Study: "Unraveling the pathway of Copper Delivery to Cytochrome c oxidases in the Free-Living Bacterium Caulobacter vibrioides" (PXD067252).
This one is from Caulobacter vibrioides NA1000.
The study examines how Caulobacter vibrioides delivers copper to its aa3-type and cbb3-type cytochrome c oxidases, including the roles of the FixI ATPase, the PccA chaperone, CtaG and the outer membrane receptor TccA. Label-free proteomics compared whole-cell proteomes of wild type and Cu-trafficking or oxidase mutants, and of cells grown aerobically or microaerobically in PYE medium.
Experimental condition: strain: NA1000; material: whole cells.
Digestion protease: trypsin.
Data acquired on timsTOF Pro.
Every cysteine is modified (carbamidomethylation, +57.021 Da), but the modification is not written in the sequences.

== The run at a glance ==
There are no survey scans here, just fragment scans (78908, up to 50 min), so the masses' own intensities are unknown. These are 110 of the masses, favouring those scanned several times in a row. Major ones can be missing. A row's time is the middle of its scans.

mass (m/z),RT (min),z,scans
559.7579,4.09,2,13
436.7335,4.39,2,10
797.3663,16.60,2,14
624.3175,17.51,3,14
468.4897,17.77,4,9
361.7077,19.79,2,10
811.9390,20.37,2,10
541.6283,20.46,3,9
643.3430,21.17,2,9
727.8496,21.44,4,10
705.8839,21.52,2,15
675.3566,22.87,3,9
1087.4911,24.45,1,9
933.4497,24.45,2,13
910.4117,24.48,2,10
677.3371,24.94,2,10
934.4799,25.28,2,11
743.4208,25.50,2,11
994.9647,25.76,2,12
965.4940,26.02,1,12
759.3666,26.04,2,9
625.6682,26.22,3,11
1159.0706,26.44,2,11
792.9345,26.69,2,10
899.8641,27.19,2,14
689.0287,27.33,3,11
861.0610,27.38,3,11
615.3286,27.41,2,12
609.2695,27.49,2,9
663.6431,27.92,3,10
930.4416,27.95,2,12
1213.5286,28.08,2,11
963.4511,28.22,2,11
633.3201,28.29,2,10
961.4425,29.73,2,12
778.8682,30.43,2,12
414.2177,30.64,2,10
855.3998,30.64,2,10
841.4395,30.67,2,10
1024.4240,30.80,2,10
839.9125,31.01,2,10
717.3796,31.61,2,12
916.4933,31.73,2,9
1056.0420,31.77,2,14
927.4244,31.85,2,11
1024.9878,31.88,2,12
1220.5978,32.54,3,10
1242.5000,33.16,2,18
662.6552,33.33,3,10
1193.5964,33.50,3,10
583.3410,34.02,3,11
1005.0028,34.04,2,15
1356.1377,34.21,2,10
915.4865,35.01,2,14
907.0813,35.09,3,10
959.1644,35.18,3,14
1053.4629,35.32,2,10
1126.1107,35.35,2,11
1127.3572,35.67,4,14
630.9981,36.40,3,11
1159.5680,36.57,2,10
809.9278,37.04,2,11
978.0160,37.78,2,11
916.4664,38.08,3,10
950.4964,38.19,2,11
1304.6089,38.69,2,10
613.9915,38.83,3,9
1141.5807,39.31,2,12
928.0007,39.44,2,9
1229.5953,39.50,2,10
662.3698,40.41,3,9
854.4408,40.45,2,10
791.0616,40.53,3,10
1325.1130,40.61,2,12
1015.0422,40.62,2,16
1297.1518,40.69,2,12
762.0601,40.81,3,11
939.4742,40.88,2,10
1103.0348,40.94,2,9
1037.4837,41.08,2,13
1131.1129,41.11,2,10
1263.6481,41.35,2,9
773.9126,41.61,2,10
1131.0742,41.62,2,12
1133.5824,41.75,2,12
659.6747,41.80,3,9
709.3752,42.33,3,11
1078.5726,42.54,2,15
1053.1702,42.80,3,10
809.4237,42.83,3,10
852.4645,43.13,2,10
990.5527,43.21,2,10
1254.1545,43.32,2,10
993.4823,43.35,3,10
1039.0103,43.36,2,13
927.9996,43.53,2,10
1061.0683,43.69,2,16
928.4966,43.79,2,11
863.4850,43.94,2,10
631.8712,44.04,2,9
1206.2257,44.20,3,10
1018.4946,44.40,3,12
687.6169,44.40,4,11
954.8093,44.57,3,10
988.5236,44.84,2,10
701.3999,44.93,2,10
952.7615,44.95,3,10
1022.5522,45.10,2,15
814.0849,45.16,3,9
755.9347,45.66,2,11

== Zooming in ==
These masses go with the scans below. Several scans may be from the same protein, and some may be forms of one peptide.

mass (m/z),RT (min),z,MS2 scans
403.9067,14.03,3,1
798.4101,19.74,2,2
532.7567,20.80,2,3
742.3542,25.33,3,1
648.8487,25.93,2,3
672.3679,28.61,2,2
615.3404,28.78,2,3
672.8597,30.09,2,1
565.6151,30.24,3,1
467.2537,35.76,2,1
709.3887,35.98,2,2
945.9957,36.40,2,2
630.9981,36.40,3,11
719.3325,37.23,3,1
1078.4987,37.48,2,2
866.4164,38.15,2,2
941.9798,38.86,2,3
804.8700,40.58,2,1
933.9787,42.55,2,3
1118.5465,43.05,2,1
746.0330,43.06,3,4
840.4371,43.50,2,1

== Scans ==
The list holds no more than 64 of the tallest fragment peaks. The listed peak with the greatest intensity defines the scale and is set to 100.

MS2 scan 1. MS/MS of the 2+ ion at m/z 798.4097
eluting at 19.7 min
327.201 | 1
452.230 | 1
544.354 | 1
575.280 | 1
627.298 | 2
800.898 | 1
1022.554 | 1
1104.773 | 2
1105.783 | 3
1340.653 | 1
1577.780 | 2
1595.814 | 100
Suggested sequence: AIAAPPGDATRPTSDR (highly likely)
Protein: Methyltransferase (CCNA_00227, A0A0H3C429)
Interpreted peaks: {"1595.814": "p", "452.230": "y(8)(2+)", "1340.653": "y(13)", "575.280": "y(5)", "327.201": "b(4)"}

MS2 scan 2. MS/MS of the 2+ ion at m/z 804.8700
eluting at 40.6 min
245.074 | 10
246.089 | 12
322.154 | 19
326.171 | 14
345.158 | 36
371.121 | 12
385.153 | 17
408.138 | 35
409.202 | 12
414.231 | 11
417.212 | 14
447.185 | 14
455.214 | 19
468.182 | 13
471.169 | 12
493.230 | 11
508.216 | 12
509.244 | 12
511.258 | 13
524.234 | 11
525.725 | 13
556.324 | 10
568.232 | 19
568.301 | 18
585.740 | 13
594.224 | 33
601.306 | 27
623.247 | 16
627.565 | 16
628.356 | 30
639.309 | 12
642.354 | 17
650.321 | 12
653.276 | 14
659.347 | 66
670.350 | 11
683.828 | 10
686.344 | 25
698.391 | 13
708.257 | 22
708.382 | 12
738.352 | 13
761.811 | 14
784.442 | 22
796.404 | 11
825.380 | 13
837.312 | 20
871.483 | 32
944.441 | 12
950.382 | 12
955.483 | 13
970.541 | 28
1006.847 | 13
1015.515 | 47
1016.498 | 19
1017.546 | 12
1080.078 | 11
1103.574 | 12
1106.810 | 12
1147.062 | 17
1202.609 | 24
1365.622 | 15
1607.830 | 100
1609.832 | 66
Suggested sequence: EDYWGGEIPWASAK (highly likely)
Protein: Type I restriction-modification system specificity subunit (CCNA_00657, A0A0H3C7H7)
Interpreted peaks: {"659.347": "y(6)", "1015.515": "y(10)", "408.138": "b(3)", "594.224": "b(4)", "601.306": "y(11)(2+)", "708.257": "b(6)", "837.312": "b(7)", "950.382": "b(8)", "245.074": "b(2)"}

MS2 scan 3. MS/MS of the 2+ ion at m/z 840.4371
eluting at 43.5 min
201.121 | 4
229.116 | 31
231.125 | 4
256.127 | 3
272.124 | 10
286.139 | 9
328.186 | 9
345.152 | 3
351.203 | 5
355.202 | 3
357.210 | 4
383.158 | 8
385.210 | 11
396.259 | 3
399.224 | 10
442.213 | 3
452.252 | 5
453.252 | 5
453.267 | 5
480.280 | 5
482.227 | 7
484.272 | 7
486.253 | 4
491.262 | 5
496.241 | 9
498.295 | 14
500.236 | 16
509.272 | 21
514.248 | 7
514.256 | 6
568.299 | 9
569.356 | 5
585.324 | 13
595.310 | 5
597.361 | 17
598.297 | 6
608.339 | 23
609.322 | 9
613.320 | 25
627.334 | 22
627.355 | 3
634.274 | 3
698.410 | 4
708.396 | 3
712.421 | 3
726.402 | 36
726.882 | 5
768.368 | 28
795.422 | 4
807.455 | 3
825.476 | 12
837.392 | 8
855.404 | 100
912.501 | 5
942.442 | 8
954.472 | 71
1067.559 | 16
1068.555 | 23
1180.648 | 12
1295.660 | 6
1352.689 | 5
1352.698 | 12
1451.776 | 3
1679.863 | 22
Suggested sequence: VEVGDLLVSCVGTFGK (almost certain)
Protein: Type I restriction-modification system specificity subunit (CCNA_00657, A0A0H3C7H7)
Interpreted peaks: {"855.404": "y(8)", "954.472": "y(9)", "726.402": "b(7)", "229.116": "b(2)", "768.368": "y(7)", "613.320": "b(6)", "608.339": "y(6)", "1679.863": "p", "509.272": "y(5)", "1067.559": "y(10)", "500.236": "b(5)", "585.324": "a(6)", "1180.648": "y(11)", "825.476": "b(8)", "385.210": "b(4)", "272.124": "int VGD", "399.224": "int GDLL", "286.139": "int EVG", "328.186": "b(3)", "837.392": "y(8)-H2O", "482.227": "b(5)-H2O", "1295.660": "y(12)", "452.252": "y(4)", "912.501": "b(9)", "491.262": "y(5)-H2O", "595.310": "b(6)-H2O", "351.203": "y(3)", "1352.689": "y(13)", "698.410": "a(7)", "201.121": "a(2)", "807.455": "b(8)-H2O", "1451.776": "y(14)", "708.396": "b(7)-H2O"}

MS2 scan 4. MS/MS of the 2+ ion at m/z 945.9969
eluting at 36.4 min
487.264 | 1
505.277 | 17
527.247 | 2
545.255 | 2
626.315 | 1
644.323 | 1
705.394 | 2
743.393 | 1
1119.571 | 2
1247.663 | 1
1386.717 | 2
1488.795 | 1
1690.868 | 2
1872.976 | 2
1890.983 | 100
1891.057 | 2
Suggested sequence: SISDAAVKGEEVSIPGFGK (highly likely)
Protein: DNA-binding protein HU (CCNA_02416, A0A0H3CAE3)
Interpreted peaks: {"1890.983": "p", "505.277": "y(5)", "705.394": "y(7)", "1119.571": "y(11)", "545.255": "b(6)", "1690.868": "y(17)", "1386.717": "b(14)", "527.247": "b(6)-H2O", "1488.795": "y(15)", "644.323": "b(7)", "1247.663": "y(12)", "626.315": "b(7)-H2O"}

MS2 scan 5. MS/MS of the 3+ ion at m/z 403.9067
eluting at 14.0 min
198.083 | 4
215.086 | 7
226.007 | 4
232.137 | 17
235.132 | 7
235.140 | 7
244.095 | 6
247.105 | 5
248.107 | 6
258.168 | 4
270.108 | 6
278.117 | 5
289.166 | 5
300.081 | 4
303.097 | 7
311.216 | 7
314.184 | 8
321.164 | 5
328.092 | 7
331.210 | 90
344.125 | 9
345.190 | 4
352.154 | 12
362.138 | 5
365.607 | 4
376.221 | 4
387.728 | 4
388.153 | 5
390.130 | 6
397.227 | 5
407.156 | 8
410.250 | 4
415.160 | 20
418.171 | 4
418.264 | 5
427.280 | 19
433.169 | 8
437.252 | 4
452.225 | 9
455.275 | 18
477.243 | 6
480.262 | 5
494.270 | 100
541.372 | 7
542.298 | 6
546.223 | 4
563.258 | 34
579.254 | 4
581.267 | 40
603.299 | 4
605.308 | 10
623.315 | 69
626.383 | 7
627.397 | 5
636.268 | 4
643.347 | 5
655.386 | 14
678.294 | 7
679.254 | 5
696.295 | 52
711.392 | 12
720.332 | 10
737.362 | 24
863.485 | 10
Suggested sequence: RQAVISHAVTK (highly likely)
Protein: Type I restriction-modification system specificity subunit (CCNA_00657, A0A0H3C7H7)
Interpreted peaks: {"427.280": "a(4)", "455.275": "b(4)", "655.386": "b(6)", "863.485": "b(8)", "627.397": "a(6)", "418.264": "y(4)", "387.728": "b(7)-H2O(2+)"}
Probably co-isolated: ANEYVGR, charge 2, m/z 404.70; its peaks: y(3) 331.210, y(4) 494.270, y(5) 623.315, y(6) 737.362

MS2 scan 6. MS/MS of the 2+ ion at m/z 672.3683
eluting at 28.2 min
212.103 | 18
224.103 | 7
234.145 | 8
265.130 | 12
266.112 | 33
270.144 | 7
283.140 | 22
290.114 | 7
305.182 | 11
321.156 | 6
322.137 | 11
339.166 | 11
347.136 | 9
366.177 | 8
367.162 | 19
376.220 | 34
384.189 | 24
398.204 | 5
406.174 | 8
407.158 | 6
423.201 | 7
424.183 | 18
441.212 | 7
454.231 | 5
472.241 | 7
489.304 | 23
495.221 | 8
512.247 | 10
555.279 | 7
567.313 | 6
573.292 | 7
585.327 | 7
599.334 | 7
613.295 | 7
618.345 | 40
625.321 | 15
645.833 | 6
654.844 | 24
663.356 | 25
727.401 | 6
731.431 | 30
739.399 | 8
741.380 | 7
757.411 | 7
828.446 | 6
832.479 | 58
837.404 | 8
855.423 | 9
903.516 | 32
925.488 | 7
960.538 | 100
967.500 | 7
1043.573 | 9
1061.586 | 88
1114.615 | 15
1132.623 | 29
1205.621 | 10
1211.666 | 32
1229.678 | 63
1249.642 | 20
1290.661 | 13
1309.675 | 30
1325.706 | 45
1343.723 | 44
Suggested sequence: NPATGATIEIAASK (highly likely)
Protein: DNA-binding protein HU (CCNA_02416, A0A0H3CAE3)
Interpreted peaks: {"960.538": "y(10)", "1061.586": "y(11)", "1229.678": "y(13)", "832.479": "y(8)", "1343.723": "p", "618.345": "y(6)", "376.220": "y(4)", "266.112": "b(3)-NH3", "903.516": "y(9)", "1211.666": "y(13)-H2O", "731.431": "y(7)", "1132.623": "y(12)", "663.356": "p-H2O(2+)", "384.189": "b(4)", "489.304": "y(5)", "283.140": "b(3)", "367.162": "b(4)-NH3", "212.103": "b(2)", "424.183": "b(5)-NH3", "1114.615": "y(12)-H2O", "265.130": "b(3)-H2O", "305.182": "y(3)", "512.247": "b(6)", "855.423": "b(9)", "1043.573": "y(11)-H2O", "366.177": "b(4)-H2O", "234.145": "y(2)", "495.221": "b(6)-NH3", "837.404": "b(9)-H2O", "441.212": "b(5)", "270.144": "int PAT", "423.201": "b(5)-H2O", "613.295": "b(7)", "398.204": "int PATGA"}

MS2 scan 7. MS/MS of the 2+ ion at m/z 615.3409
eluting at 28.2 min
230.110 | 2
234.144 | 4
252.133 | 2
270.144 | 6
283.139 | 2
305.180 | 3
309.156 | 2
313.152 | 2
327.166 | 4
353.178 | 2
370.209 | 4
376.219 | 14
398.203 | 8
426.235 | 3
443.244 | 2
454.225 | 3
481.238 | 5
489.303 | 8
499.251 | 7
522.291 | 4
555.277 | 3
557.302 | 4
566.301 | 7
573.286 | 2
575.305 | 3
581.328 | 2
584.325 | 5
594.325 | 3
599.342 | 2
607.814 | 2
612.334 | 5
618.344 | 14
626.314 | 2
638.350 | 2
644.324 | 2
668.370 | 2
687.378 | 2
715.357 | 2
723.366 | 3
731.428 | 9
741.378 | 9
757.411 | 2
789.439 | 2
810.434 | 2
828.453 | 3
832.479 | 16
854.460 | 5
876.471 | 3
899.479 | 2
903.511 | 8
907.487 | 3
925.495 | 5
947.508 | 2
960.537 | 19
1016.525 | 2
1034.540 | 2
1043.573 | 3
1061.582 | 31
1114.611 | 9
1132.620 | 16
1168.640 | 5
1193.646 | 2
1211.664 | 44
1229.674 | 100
Relative to scan 6, the neutral mass is about 114.05 Da lighter. Recurring here: that scan's y(5), y(6), y(7), y(8), y(9), y(10), y(11) and y(12). Shifted by that mass: that scan's b(5) to 327.166 (b(4) here), b(6) to 398.203 (b(5) here), b(7) to 499.251 (b(6) here), b(9) to 741.378 (b(8) here).
Suggested sequence: PATGATIEIAASK (almost certain)
Protein: DNA-binding protein HU (CCNA_02416, A0A0H3CAE3)
Interpreted peaks: {"1229.674": "p", "1061.582": "y(11)", "960.537": "y(10)", "832.479": "y(8)", "1132.620": "y(12)", "376.219": "y(4)", "618.344": "y(6)", "731.428": "y(7)", "1114.611": "y(12)-H2O", "741.378": "b(8)", "903.511": "y(9)", "489.303": "y(5)", "398.203": "b(5)", "499.251": "b(6)", "270.144": "b(3)", "481.238": "b(6)-H2O", "925.495": "b(10)", "854.460": "b(9)", "612.334": "b(7)", "522.291": "y(11)-H2O(2+)", "327.166": "b(4)", "370.209": "a(5)", "234.144": "y(2)", "723.366": "b(8)-H2O", "1043.573": "y(11)-H2O", "305.180": "y(3)", "907.487": "b(10)-H2O", "594.325": "b(7)-H2O", "252.133": "b(3)-H2O", "309.156": "b(4)-H2O"}

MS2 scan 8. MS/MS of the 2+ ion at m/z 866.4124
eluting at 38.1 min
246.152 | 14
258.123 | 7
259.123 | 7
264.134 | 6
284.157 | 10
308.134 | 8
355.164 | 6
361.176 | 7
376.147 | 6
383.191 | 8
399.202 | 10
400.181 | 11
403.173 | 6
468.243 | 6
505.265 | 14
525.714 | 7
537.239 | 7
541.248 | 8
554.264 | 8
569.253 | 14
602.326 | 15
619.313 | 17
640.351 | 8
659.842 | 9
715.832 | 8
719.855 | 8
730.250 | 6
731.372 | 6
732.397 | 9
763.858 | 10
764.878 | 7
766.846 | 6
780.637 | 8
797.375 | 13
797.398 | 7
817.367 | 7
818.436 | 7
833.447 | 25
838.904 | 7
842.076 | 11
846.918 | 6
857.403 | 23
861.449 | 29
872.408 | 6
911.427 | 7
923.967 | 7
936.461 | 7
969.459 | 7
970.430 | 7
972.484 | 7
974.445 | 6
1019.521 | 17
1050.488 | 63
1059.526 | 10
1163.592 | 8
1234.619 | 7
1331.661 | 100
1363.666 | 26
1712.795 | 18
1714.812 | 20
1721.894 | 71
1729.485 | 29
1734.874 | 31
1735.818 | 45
Suggested sequence: GEVDPALDGFEQIDAR (almost certain)
Protein: Methyltransferase (CCNA_00227, A0A0H3C429)
Interpreted peaks: {"1331.661": "y(12)", "1050.488": "y(9)", "857.403": "p-H2O(2+)", "602.326": "y(5)", "569.253": "b(6)", "246.152": "y(2)", "797.375": "b(8)", "1163.592": "y(10)", "383.191": "int VDPA", "361.176": "y(3)", "1234.619": "y(11)", "764.878": "y(14)-NH3(2+)", "731.372": "y(6)"}

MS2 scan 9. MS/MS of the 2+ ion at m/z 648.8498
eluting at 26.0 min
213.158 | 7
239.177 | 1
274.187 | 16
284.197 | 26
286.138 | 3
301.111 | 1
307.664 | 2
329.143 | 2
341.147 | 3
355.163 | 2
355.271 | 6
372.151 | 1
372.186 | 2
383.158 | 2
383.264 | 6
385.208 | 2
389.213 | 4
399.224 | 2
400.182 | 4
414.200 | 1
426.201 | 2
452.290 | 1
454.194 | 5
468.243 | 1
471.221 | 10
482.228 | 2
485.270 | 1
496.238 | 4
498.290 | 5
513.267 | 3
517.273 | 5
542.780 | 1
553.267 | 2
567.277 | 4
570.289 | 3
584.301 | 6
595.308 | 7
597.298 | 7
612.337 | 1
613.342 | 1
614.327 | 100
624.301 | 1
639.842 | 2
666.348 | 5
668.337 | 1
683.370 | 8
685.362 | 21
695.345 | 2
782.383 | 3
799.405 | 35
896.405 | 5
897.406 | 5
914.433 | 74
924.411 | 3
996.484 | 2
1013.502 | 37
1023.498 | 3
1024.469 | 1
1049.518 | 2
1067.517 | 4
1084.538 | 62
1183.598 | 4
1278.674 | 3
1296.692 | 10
Suggested sequence: LVAVDNAPQDVR (almost certain)
Protein: Probable chemoreceptor glutamine deamidase CheD (cheD, B8GZ98)
Interpreted peaks: {"614.327": "y(5)", "914.433": "y(8)", "1084.538": "y(10)", "1013.502": "y(9)", "799.405": "y(7)", "284.197": "b(3)", "685.362": "y(6)", "274.187": "y(2)", "1296.692": "p", "683.370": "b(7)", "597.298": "y(5)-NH3", "595.308": "b(6)-NH3", "213.158": "b(2)", "355.271": "a(4)", "383.264": "b(4)", "498.290": "b(5)", "897.406": "y(8)-NH3", "666.348": "b(7)-NH3", "517.273": "y(4)", "400.182": "int AVDN", "1183.598": "y(11)", "1067.517": "y(10)-NH3", "389.213": "y(3)", "341.147": "int PQD", "782.383": "y(7)-NH3", "286.138": "int AVD", "1023.498": "b(10)", "372.186": "y(3)-NH3", "996.484": "y(9)-NH3", "329.143": "int VDN", "639.842": "p-H2O(2+)", "385.208": "int VAVD", "301.111": "int DNA", "668.337": "y(6)-NH3", "612.337": "b(6)", "542.780": "y(10)(2+)"}

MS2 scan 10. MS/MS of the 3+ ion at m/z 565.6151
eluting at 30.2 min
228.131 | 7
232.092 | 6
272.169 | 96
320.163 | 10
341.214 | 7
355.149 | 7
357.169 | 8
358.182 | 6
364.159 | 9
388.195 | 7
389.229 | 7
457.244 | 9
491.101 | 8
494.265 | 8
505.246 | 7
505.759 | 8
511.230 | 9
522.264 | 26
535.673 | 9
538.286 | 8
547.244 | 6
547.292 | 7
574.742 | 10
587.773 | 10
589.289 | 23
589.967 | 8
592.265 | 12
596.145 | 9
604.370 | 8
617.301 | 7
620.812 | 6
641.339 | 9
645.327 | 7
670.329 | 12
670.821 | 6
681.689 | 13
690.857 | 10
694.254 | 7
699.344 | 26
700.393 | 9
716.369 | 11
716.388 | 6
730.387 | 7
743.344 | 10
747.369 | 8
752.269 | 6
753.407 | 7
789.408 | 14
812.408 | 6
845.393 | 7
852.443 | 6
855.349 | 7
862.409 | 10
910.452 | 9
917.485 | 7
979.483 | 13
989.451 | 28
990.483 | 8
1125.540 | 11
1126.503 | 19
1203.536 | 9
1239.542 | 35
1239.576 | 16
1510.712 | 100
Suggested sequence: AIDGVLHSGEITDDPR (almost certain)
Protein: Carbon-nitrogen hydrolase (CCNA_03058, A0A0H3CAM9)
Interpreted peaks: {"1510.712": "y(14)", "272.169": "y(2)", "989.451": "y(9)", "699.344": "y(6)-NH3", "1126.503": "y(10)", "1239.576": "y(11)", "979.483": "b(10)", "716.369": "y(6)", "845.393": "y(7)", "812.408": "y(15)(2+)"}

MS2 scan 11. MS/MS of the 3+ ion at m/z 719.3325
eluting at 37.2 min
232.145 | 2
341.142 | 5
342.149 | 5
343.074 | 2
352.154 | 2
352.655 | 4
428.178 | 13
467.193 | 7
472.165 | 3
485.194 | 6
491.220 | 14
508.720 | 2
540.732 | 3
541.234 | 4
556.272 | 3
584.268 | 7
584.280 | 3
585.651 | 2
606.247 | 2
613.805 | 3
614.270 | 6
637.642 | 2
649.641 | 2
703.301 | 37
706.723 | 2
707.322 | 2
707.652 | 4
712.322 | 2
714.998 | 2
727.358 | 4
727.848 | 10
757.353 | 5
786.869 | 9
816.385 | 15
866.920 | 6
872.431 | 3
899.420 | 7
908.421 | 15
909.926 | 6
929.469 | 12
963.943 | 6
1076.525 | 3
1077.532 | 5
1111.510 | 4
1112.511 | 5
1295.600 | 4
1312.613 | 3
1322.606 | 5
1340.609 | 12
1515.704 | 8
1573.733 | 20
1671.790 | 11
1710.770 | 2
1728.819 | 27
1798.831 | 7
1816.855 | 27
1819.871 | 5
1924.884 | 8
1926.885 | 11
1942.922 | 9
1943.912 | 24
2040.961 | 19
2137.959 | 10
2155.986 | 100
Suggested sequence: DPQSGVGGMNHFLLPDSGDGR (almost certain)
Protein: Probable chemoreceptor glutamine deamidase CheD (cheD, B8GZ98)
Interpreted peaks: {"2155.986": "p", "703.301": "y(7)", "1728.819": "y(17)", "1943.912": "y(19)", "2040.961": "y(20)", "816.385": "y(8)", "908.421": "y(18)(2+)", "491.220": "y(5)", "428.178": "b(4)", "1340.609": "b(13)", "929.469": "y(9)", "1671.790": "y(16)", "1926.885": "y(19)-NH3", "786.869": "y(15)(2+)", "1515.704": "y(14)", "584.268": "b(6)", "1798.831": "y(18)-NH3", "899.420": "y(18)-H2O(2+)", "467.193": "b(5)-H2O", "485.194": "b(5)", "614.270": "b(12)(2+)", "963.943": "y(19)-NH3(2+)", "1322.606": "b(13)-H2O", "341.142": "b(3)", "727.358": "b(14)(2+)", "1076.525": "y(10)", "472.165": "int PDSGD", "540.732": "b(11)(2+)", "1312.613": "a(13)", "556.272": "a(6)", "232.145": "y(2)", "352.154": "y(7)(2+)", "606.247": "y(6)"}

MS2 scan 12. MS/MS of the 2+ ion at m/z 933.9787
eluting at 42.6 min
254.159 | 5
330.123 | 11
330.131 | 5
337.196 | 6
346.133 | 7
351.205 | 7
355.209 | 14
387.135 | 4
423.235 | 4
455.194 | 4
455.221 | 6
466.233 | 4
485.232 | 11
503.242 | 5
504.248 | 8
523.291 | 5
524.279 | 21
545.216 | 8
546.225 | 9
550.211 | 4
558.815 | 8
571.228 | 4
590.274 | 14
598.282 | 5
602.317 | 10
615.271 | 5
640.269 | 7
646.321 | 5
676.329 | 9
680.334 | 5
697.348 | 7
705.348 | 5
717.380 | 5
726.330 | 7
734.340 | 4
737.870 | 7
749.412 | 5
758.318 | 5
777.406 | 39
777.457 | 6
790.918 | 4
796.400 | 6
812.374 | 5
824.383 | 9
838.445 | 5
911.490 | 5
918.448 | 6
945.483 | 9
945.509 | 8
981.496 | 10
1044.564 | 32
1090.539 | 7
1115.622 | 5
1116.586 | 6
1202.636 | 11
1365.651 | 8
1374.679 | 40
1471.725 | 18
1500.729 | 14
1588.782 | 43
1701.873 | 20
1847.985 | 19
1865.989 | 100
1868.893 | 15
Suggested sequence: RPTPPPMPAVASGDVDLF (almost certain)
Protein: Probable chemoreceptor glutamine deamidase CheD (cheD, B8GZ98)
Interpreted peaks: {"1588.782": "b(16)", "1374.679": "b(14)", "777.406": "b(7)", "1044.564": "b(10)", "1701.873": "b(17)", "355.209": "b(3)", "590.274": "y(5)-H2O", "1202.636": "b(12)", "945.509": "b(9)", "1090.539": "y(11)", "337.196": "b(3)-H2O", "254.159": "b(2)", "330.131": "int DVD", "1115.622": "b(11)", "749.412": "a(7)", "734.340": "y(7)-H2O"}

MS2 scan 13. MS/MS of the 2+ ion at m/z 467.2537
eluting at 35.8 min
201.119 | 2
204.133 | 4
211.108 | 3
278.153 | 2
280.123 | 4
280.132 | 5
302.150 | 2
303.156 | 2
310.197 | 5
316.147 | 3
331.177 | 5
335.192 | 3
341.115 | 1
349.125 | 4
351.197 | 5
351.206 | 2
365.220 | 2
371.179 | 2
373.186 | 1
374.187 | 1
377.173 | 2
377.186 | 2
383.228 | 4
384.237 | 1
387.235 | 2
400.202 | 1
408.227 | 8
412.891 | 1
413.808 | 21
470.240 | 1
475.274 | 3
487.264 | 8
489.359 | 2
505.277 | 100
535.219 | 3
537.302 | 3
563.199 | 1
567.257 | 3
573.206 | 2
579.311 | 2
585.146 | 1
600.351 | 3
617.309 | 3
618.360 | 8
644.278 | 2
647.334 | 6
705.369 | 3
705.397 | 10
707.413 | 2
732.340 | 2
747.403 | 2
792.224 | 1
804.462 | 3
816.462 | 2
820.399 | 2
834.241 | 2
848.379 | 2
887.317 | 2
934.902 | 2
Suggested sequence: EVSIPGFGK (almost certain)
Protein: DNA-binding protein HU (CCNA_02416, A0A0H3CAE3)
Interpreted peaks: {"505.277": "y(5)", "705.397": "y(7)", "618.360": "y(6)", "408.227": "y(4)", "204.133": "y(2)", "211.108": "b(2)-H2O", "804.462": "y(8)", "316.147": "b(3)", "351.206": "y(3)", "302.150": "int PGF"}

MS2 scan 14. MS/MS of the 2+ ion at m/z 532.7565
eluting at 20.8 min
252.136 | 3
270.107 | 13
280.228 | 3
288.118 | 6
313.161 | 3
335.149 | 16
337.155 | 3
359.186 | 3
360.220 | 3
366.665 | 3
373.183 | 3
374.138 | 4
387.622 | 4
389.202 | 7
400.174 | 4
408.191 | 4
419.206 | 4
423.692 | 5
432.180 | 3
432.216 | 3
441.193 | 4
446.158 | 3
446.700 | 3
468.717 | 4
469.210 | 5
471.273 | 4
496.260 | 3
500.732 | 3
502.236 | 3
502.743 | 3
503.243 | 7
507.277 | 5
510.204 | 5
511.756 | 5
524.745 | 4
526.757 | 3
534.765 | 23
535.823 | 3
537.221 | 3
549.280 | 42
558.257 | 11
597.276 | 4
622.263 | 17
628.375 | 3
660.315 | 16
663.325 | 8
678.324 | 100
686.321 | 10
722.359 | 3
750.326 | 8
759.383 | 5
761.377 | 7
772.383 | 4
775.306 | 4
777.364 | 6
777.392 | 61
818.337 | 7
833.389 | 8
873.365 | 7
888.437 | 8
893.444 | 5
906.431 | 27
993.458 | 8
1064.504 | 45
Suggested sequence: ASEVETLCR (almost certain)
Protein: Type I restriction-modification system specificity subunit (CCNA_00657, A0A0H3C7H7)
Interpreted peaks: {"678.324": "y(5)", "777.392": "y(6)", "1064.504": "p", "549.280": "y(4)", "906.431": "y(7)", "335.149": "y(2)", "660.315": "y(5)-H2O", "270.107": "b(3)-H2O", "993.458": "y(8)", "389.202": "y(6)(2+)", "288.118": "b(3)", "759.383": "y(6)-H2O"}

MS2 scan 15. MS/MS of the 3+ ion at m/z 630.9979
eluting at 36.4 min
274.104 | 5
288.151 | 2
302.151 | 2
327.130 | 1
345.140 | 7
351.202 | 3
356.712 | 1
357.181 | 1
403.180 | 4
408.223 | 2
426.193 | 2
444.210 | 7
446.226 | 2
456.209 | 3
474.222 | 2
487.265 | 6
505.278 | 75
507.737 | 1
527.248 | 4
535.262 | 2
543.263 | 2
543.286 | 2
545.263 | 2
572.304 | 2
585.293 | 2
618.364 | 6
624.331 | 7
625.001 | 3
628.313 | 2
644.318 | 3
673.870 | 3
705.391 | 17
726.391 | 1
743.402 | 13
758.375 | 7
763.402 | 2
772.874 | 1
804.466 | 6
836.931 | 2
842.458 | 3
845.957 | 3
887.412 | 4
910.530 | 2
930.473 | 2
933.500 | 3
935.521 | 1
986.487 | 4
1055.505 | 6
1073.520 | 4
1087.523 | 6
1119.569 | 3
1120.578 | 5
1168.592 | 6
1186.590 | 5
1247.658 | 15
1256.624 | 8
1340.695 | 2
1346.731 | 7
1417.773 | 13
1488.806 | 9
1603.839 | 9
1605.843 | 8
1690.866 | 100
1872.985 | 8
The same neutral mass as scan 4, in a different charge state and at about the same time. Recurring here: that scan's b(6), b(7), y(5), y(7), y(11), y(12), y(15) and y(17).
Suggested sequence: SISDAAVKGEEVSIPGFGK (almost certain)
Protein: DNA-binding protein HU (CCNA_02416, A0A0H3CAE3)
Interpreted peaks: {"1690.866": "y(17)", "505.278": "y(5)", "705.391": "y(7)", "1247.658": "y(12)", "1417.773": "y(14)", "1488.806": "y(15)", "1603.839": "y(16)", "1256.624": "b(13)-NH3", "444.210": "int KGEE", "624.331": "y(12)(2+)", "345.140": "int SDAA", "1346.731": "y(13)", "804.466": "y(8)", "618.364": "y(6)", "1087.523": "b(11)", "1168.592": "b(12)-H2O", "274.104": "int SDA", "1186.590": "b(12)", "1120.578": "y(11) iso1", "527.248": "b(6)-H2O", "403.180": "b(4)", "1119.569": "y(11)", "351.202": "y(3)", "456.209": "b(5)-H2O", "933.500": "y(9)", "625.001": "p-H2O(3+)", "644.318": "b(7)", "673.870": "y(13)(2+)", "302.151": "int PGF", "836.931": "y(17)-H2O(2+)", "408.223": "y(4)", "545.263": "b(6)", "446.226": "a(5)", "288.151": "b(3)", "535.262": "b(11)-H2O(2+)", "585.293": "b(12)-NH3(2+)", "628.313": "b(13)-H2O(2+)", "474.222": "b(5)"}

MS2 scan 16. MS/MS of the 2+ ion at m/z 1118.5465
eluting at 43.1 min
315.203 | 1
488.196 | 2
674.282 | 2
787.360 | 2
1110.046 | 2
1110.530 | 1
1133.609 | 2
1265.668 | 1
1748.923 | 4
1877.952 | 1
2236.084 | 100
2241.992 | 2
Suggested sequence: DSGVEWLGQMPAHWEVVPAK (highly likely)
Protein: Type I restriction-modification system specificity subunit (CCNA_00657, A0A0H3C7H7)
Interpreted peaks: {"2236.084": "p", "1748.923": "y(15)", "787.360": "b(7)", "488.196": "b(5)", "1133.609": "y(10)", "1110.046": "p-NH3(2+)", "674.282": "b(6)", "1877.952": "y(16)", "315.203": "y(3)"}

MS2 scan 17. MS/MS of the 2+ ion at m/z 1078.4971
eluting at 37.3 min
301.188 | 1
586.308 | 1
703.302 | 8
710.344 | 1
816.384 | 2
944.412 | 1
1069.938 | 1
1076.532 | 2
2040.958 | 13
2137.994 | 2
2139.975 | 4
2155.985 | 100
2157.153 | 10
Same neutral mass as scan 11, in a different charge state and at about the same time. The peaks in common include scan 11's y(7), y(8), y(10) and y(20).
Suggested sequence: DPQSGVGGMNHFLLPDSGDGR (about even)
Protein: Probable chemoreceptor glutamine deamidase CheD (cheD, B8GZ98), if the peptide is right
Interpreted peaks: {"2155.985": "p", "2040.958": "y(20)", "703.302": "y(7)", "1076.532": "y(10)", "816.384": "y(8)"}

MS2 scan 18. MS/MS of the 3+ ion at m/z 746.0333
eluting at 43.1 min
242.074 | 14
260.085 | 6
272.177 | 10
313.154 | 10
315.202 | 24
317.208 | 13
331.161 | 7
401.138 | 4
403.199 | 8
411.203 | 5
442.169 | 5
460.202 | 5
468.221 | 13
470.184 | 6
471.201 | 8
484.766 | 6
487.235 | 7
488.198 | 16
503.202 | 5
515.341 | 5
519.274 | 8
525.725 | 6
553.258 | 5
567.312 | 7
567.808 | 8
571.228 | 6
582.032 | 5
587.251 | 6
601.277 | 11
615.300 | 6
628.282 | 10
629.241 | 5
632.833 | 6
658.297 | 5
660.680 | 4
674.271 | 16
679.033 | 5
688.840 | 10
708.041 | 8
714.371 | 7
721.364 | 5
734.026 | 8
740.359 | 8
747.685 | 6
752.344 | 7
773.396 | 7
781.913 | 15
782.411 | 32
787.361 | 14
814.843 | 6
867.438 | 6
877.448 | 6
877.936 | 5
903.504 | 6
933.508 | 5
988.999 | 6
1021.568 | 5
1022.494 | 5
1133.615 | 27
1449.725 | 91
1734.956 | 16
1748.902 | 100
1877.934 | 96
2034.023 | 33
The same neutral mass as scan 16, at another charge and at about the same time. The peaks in common include scan 16's b(5), b(6), b(7), y(3), y(10), y(15) and y(16).
Suggested sequence: DSGVEWLGQMPAHWEVVPAK (highly likely)
Protein: Type I restriction-modification system specificity subunit (CCNA_00657, A0A0H3C7H7)
Interpreted peaks: {"1748.902": "y(15)", "1877.934": "y(16)", "1449.725": "y(13)", "2034.023": "y(18)", "1133.615": "y(10)", "315.202": "y(3)", "488.198": "b(5)", "674.271": "b(6)", "781.913": "y(14)(2+)", "242.074": "b(3)-H2O", "787.361": "b(7)", "567.808": "y(10)(2+) iso1", "740.359": "p-NH3(3+)", "773.396": "y(14)-NH3(2+)", "567.312": "y(10)(2+)", "470.184": "b(5)-H2O", "988.999": "y(17)(2+)", "260.085": "b(3)", "632.833": "y(11)(2+)", "460.202": "a(5)"}

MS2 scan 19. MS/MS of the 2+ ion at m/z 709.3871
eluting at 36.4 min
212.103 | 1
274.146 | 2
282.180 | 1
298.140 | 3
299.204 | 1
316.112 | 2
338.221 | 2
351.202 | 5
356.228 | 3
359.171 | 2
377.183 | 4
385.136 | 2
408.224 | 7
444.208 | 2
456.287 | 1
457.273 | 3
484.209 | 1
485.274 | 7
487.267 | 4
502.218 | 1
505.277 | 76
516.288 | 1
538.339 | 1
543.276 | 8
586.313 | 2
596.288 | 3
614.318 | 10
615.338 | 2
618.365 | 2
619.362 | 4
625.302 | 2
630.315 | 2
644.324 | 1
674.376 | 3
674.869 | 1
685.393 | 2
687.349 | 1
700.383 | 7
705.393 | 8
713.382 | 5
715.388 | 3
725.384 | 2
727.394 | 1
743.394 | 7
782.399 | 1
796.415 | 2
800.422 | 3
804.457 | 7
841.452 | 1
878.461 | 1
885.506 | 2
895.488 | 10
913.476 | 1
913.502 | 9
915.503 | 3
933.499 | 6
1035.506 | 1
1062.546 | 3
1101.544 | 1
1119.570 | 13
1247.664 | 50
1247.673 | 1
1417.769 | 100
Compared with scan 15, the neutral mass is about 473.21 Da lighter. The peaks in common include scan 15's y(4), y(5), y(6), y(7), y(8), y(9), y(11) and y(12). Moved by the same mass: that scan's b(11) to 614.318 (b(6) here), b(12) to 713.382 (b(7) here).
Suggested sequence: AVKGEEVSIPGFGK (almost certain)
Protein: DNA-binding protein HU (CCNA_02416, A0A0H3CAE3)
Interpreted peaks: {"1417.769": "p", "505.277": "y(5)", "1247.664": "y(12)", "1119.570": "y(11)", "614.318": "b(6)", "895.488": "b(9)-H2O", "913.502": "b(9)", "705.393": "y(7)", "700.383": "p-H2O(2+)", "485.274": "b(5)", "408.224": "y(4)", "804.457": "y(8)", "933.499": "y(9)", "713.382": "b(7)", "351.202": "y(3)", "356.228": "b(4)", "1062.546": "y(10)", "800.422": "b(8)", "915.503": "y(9)-H2O", "316.112": "int GEE", "615.338": "y(12)-H2O(2+)", "338.221": "b(4)-H2O", "359.171": "int PGFG", "885.506": "a(9)", "618.365": "y(6)", "444.208": "int KGEE", "782.399": "b(8)-H2O", "1101.544": "y(11)-H2O", "299.204": "b(3)", "282.180": "b(3)-NH3"}

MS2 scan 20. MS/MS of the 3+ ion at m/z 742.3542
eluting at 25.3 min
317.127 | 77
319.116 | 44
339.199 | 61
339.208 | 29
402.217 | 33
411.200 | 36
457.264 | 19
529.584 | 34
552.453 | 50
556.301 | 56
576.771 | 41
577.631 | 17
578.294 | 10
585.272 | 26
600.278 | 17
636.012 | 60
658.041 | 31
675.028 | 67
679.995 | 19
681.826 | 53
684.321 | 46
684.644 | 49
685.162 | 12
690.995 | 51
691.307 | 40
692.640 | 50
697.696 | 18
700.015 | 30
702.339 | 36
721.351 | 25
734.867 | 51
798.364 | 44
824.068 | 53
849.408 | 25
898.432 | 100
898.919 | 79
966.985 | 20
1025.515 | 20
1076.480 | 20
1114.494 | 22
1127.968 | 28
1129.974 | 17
Suggested sequence: VGCITNNVPTGHGPGMAQSAEK (about even)
Protein: HAD superfamily phophatase (CCNA_00244, A0A0H3C4T3), if the peptide is right
Interpreted peaks: {"898.432": "y(18)(2+)", "317.127": "b(3)", "684.321": "y(14)(2+)", "411.200": "y(8)(2+)", "585.272": "y(12)(2+)"}

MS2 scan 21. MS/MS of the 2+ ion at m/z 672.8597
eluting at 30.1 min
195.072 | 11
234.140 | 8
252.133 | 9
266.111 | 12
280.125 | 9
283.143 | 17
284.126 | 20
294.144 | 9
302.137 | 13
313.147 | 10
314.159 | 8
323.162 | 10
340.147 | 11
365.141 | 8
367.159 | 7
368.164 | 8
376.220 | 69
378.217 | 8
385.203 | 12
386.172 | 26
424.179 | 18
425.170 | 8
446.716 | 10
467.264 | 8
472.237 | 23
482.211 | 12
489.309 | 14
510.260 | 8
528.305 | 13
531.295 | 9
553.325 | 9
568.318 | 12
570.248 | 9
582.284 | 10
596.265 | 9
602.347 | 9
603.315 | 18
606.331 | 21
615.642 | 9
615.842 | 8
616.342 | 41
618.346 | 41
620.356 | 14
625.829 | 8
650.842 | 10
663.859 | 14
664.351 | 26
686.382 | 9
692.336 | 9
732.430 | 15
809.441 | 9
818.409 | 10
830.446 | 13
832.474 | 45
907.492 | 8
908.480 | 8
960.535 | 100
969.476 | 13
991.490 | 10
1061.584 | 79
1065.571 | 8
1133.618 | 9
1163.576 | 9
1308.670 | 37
Against scan 6, this peptide measures about 0.98 Da heavier. The peaks in common include that scan's y(4), y(5), y(6), y(8), y(10) and y(11). Moved by the same mass: scan 6's b(3) to 284.126.
Suggested sequence: N[Deamidated]PATGATIEIAASK (about even); or NPATGATIEIAASK selected as M+1 (less likely)
Protein: DNA-binding protein HU (CCNA_02416, A0A0H3CAE3), if the peptide is right
Interpreted peaks (first sequence): {"960.535": "y(10)", "1061.584": "y(11)", "376.220": "y(4)", "832.474": "y(8)", "618.346": "y(6)", "664.351": "p-NH3(2+)", "606.331": "y(13)-H2O(2+)", "284.126": "b(3)", "424.179": "b(5)-H2O", "489.309": "y(5)", "663.859": "p-H2O(2+)", "969.476": "b(10)", "266.111": "b(3)-H2O", "596.265": "b(7)-H2O", "531.295": "y(11)(2+)", "425.170": "b(5)-NH3", "367.159": "b(4)-H2O"}

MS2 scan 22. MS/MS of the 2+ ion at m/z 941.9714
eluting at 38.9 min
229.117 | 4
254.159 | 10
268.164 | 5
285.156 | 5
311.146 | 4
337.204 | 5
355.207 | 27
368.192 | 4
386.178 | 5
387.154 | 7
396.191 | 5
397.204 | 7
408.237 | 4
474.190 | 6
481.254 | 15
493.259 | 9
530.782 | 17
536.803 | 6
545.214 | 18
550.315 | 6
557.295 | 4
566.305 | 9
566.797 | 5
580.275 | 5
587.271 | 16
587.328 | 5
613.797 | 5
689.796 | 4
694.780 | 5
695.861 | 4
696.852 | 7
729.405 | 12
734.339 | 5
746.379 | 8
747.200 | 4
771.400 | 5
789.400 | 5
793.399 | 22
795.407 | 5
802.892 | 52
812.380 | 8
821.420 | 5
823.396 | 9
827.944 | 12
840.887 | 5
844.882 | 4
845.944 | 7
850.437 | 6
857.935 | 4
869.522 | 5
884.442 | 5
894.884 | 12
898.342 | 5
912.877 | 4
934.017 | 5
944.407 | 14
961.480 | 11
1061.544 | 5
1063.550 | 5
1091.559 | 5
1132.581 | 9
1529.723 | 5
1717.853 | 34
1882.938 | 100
Compared with scan 12, this peptide measures about 15.99 Da heavier. Recurring here: scan 12's b(2) and b(3). Moved by the same mass: scan 12's b(7) to 793.399, b(9) to 961.480, b(17) to 1717.853.
Suggested sequence: RPTPPPM[Oxidation]PAVASGDVDLF (almost certain)
Protein: Probable chemoreceptor glutamine deamidase CheD (cheD, B8GZ98)
Interpreted peaks: {"1882.938": "p", "802.892": "b(16)(2+)", "1717.853": "b(17)", "355.207": "b(3)", "793.399": "b(7)", "530.782": "b(10)(2+)", "481.254": "b(9)(2+)", "729.405": "b(7)-CH4SO", "961.480": "b(9)", "254.159": "b(2)", "493.259": "y(4)", "823.396": "y(8)", "566.305": "b(11)(2+)", "850.437": "b(17)-H2O(2+)", "337.204": "b(3)-H2O", "734.339": "y(7)-H2O", "268.164": "int PAV", "557.295": "b(11)-H2O(2+)"}

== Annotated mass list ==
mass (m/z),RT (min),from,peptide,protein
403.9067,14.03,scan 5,RQAVISHAVTK,Type I restriction-modification system specificity subunit (A0A0H3C7H7)
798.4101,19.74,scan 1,AIAAPPGDATRPTSDR,Methyltransferase (A0A0H3C429)
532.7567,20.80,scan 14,ASEVETLCR,Type I restriction-modification system specificity subunit (A0A0H3C7H7)
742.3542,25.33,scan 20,VGCITNNVPTGHGPGMAQSAEK (uncertain),"HAD superfamily phophatase (A0A0H3C4T3), if the peptide is right"
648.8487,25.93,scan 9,LVAVDNAPQDVR,cheD
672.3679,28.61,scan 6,NPATGATIEIAASK,DNA-binding protein HU (A0A0H3CAE3)
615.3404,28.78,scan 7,PATGATIEIAASK,DNA-binding protein HU (A0A0H3CAE3)
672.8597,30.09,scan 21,N[Deamidated]PATGATIEIAASK (uncertain),"DNA-binding protein HU (A0A0H3CAE3), if the peptide is right"
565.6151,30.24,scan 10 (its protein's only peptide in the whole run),AIDGVLHSGEITDDPR,Carbon-nitrogen hydrolase (A0A0H3CAM9) (rests on one peptide)
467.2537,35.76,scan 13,EVSIPGFGK,DNA-binding protein HU (A0A0H3CAE3)
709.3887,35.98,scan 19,AVKGEEVSIPGFGK,DNA-binding protein HU (A0A0H3CAE3)
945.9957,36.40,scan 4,SISDAAVKGEEVSIPGFGK,DNA-binding protein HU (A0A0H3CAE3)
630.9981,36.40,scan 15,SISDAAVKGEEVSIPGFGK,DNA-binding protein HU (A0A0H3CAE3)
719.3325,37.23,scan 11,DPQSGVGGMNHFLLPDSGDGR,cheD
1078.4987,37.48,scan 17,DPQSGVGGMNHFLLPDSGDGR (uncertain),"cheD, if the peptide is right"
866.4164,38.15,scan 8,GEVDPALDGFEQIDAR,Methyltransferase (A0A0H3C429)
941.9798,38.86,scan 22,RPTPPPM[Oxidation]PAVASGDVDLF,cheD
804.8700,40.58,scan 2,EDYWGGEIPWASAK,Type I restriction-modification system specificity subunit (A0A0H3C7H7)
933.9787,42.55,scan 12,RPTPPPMPAVASGDVDLF,cheD
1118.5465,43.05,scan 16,DSGVEWLGQMPAHWEVVPAK,Type I restriction-modification system specificity subunit (A0A0H3C7H7)
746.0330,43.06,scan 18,DSGVEWLGQMPAHWEVVPAK,Type I restriction-modification system specificity subunit (A0A0H3C7H7)
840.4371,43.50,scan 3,VEVGDLLVSCVGTFGK,Type I restriction-modification system specificity subunit (A0A0H3C7H7)

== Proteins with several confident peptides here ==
- Scans 1 and 8: 2 peptides of Methyltransferase (CCNA_00227, A0A0H3C429). These scans cover residues 12-27 and 159-174 of its 188 residues.
- Scans 2, 3, 5, 14, 16 and 18: 5 peptides of Type I restriction-modification system specificity subunit (CCNA_00657, A0A0H3C7H7). These scans cover residues 46-59, 139-147, 208-218, 228-247 and 305-320 of its 450 residues.
- Scans 4, 6, 7, 13, 15 and 19: 5 peptides of DNA-binding protein HU (CCNA_02416, A0A0H3CAE3). These scans cover residues 32-50 and 63-76 of its 92 residues. Scan 21 may belong here too.
- Scans 9, 11, 12 and 22: 3 peptides of Probable chemoreceptor glutamine deamidase CheD (cheD, B8GZ98). These scans cover residues 46-66 and 158-187 of its 187 residues. Scan 17 may belong here too.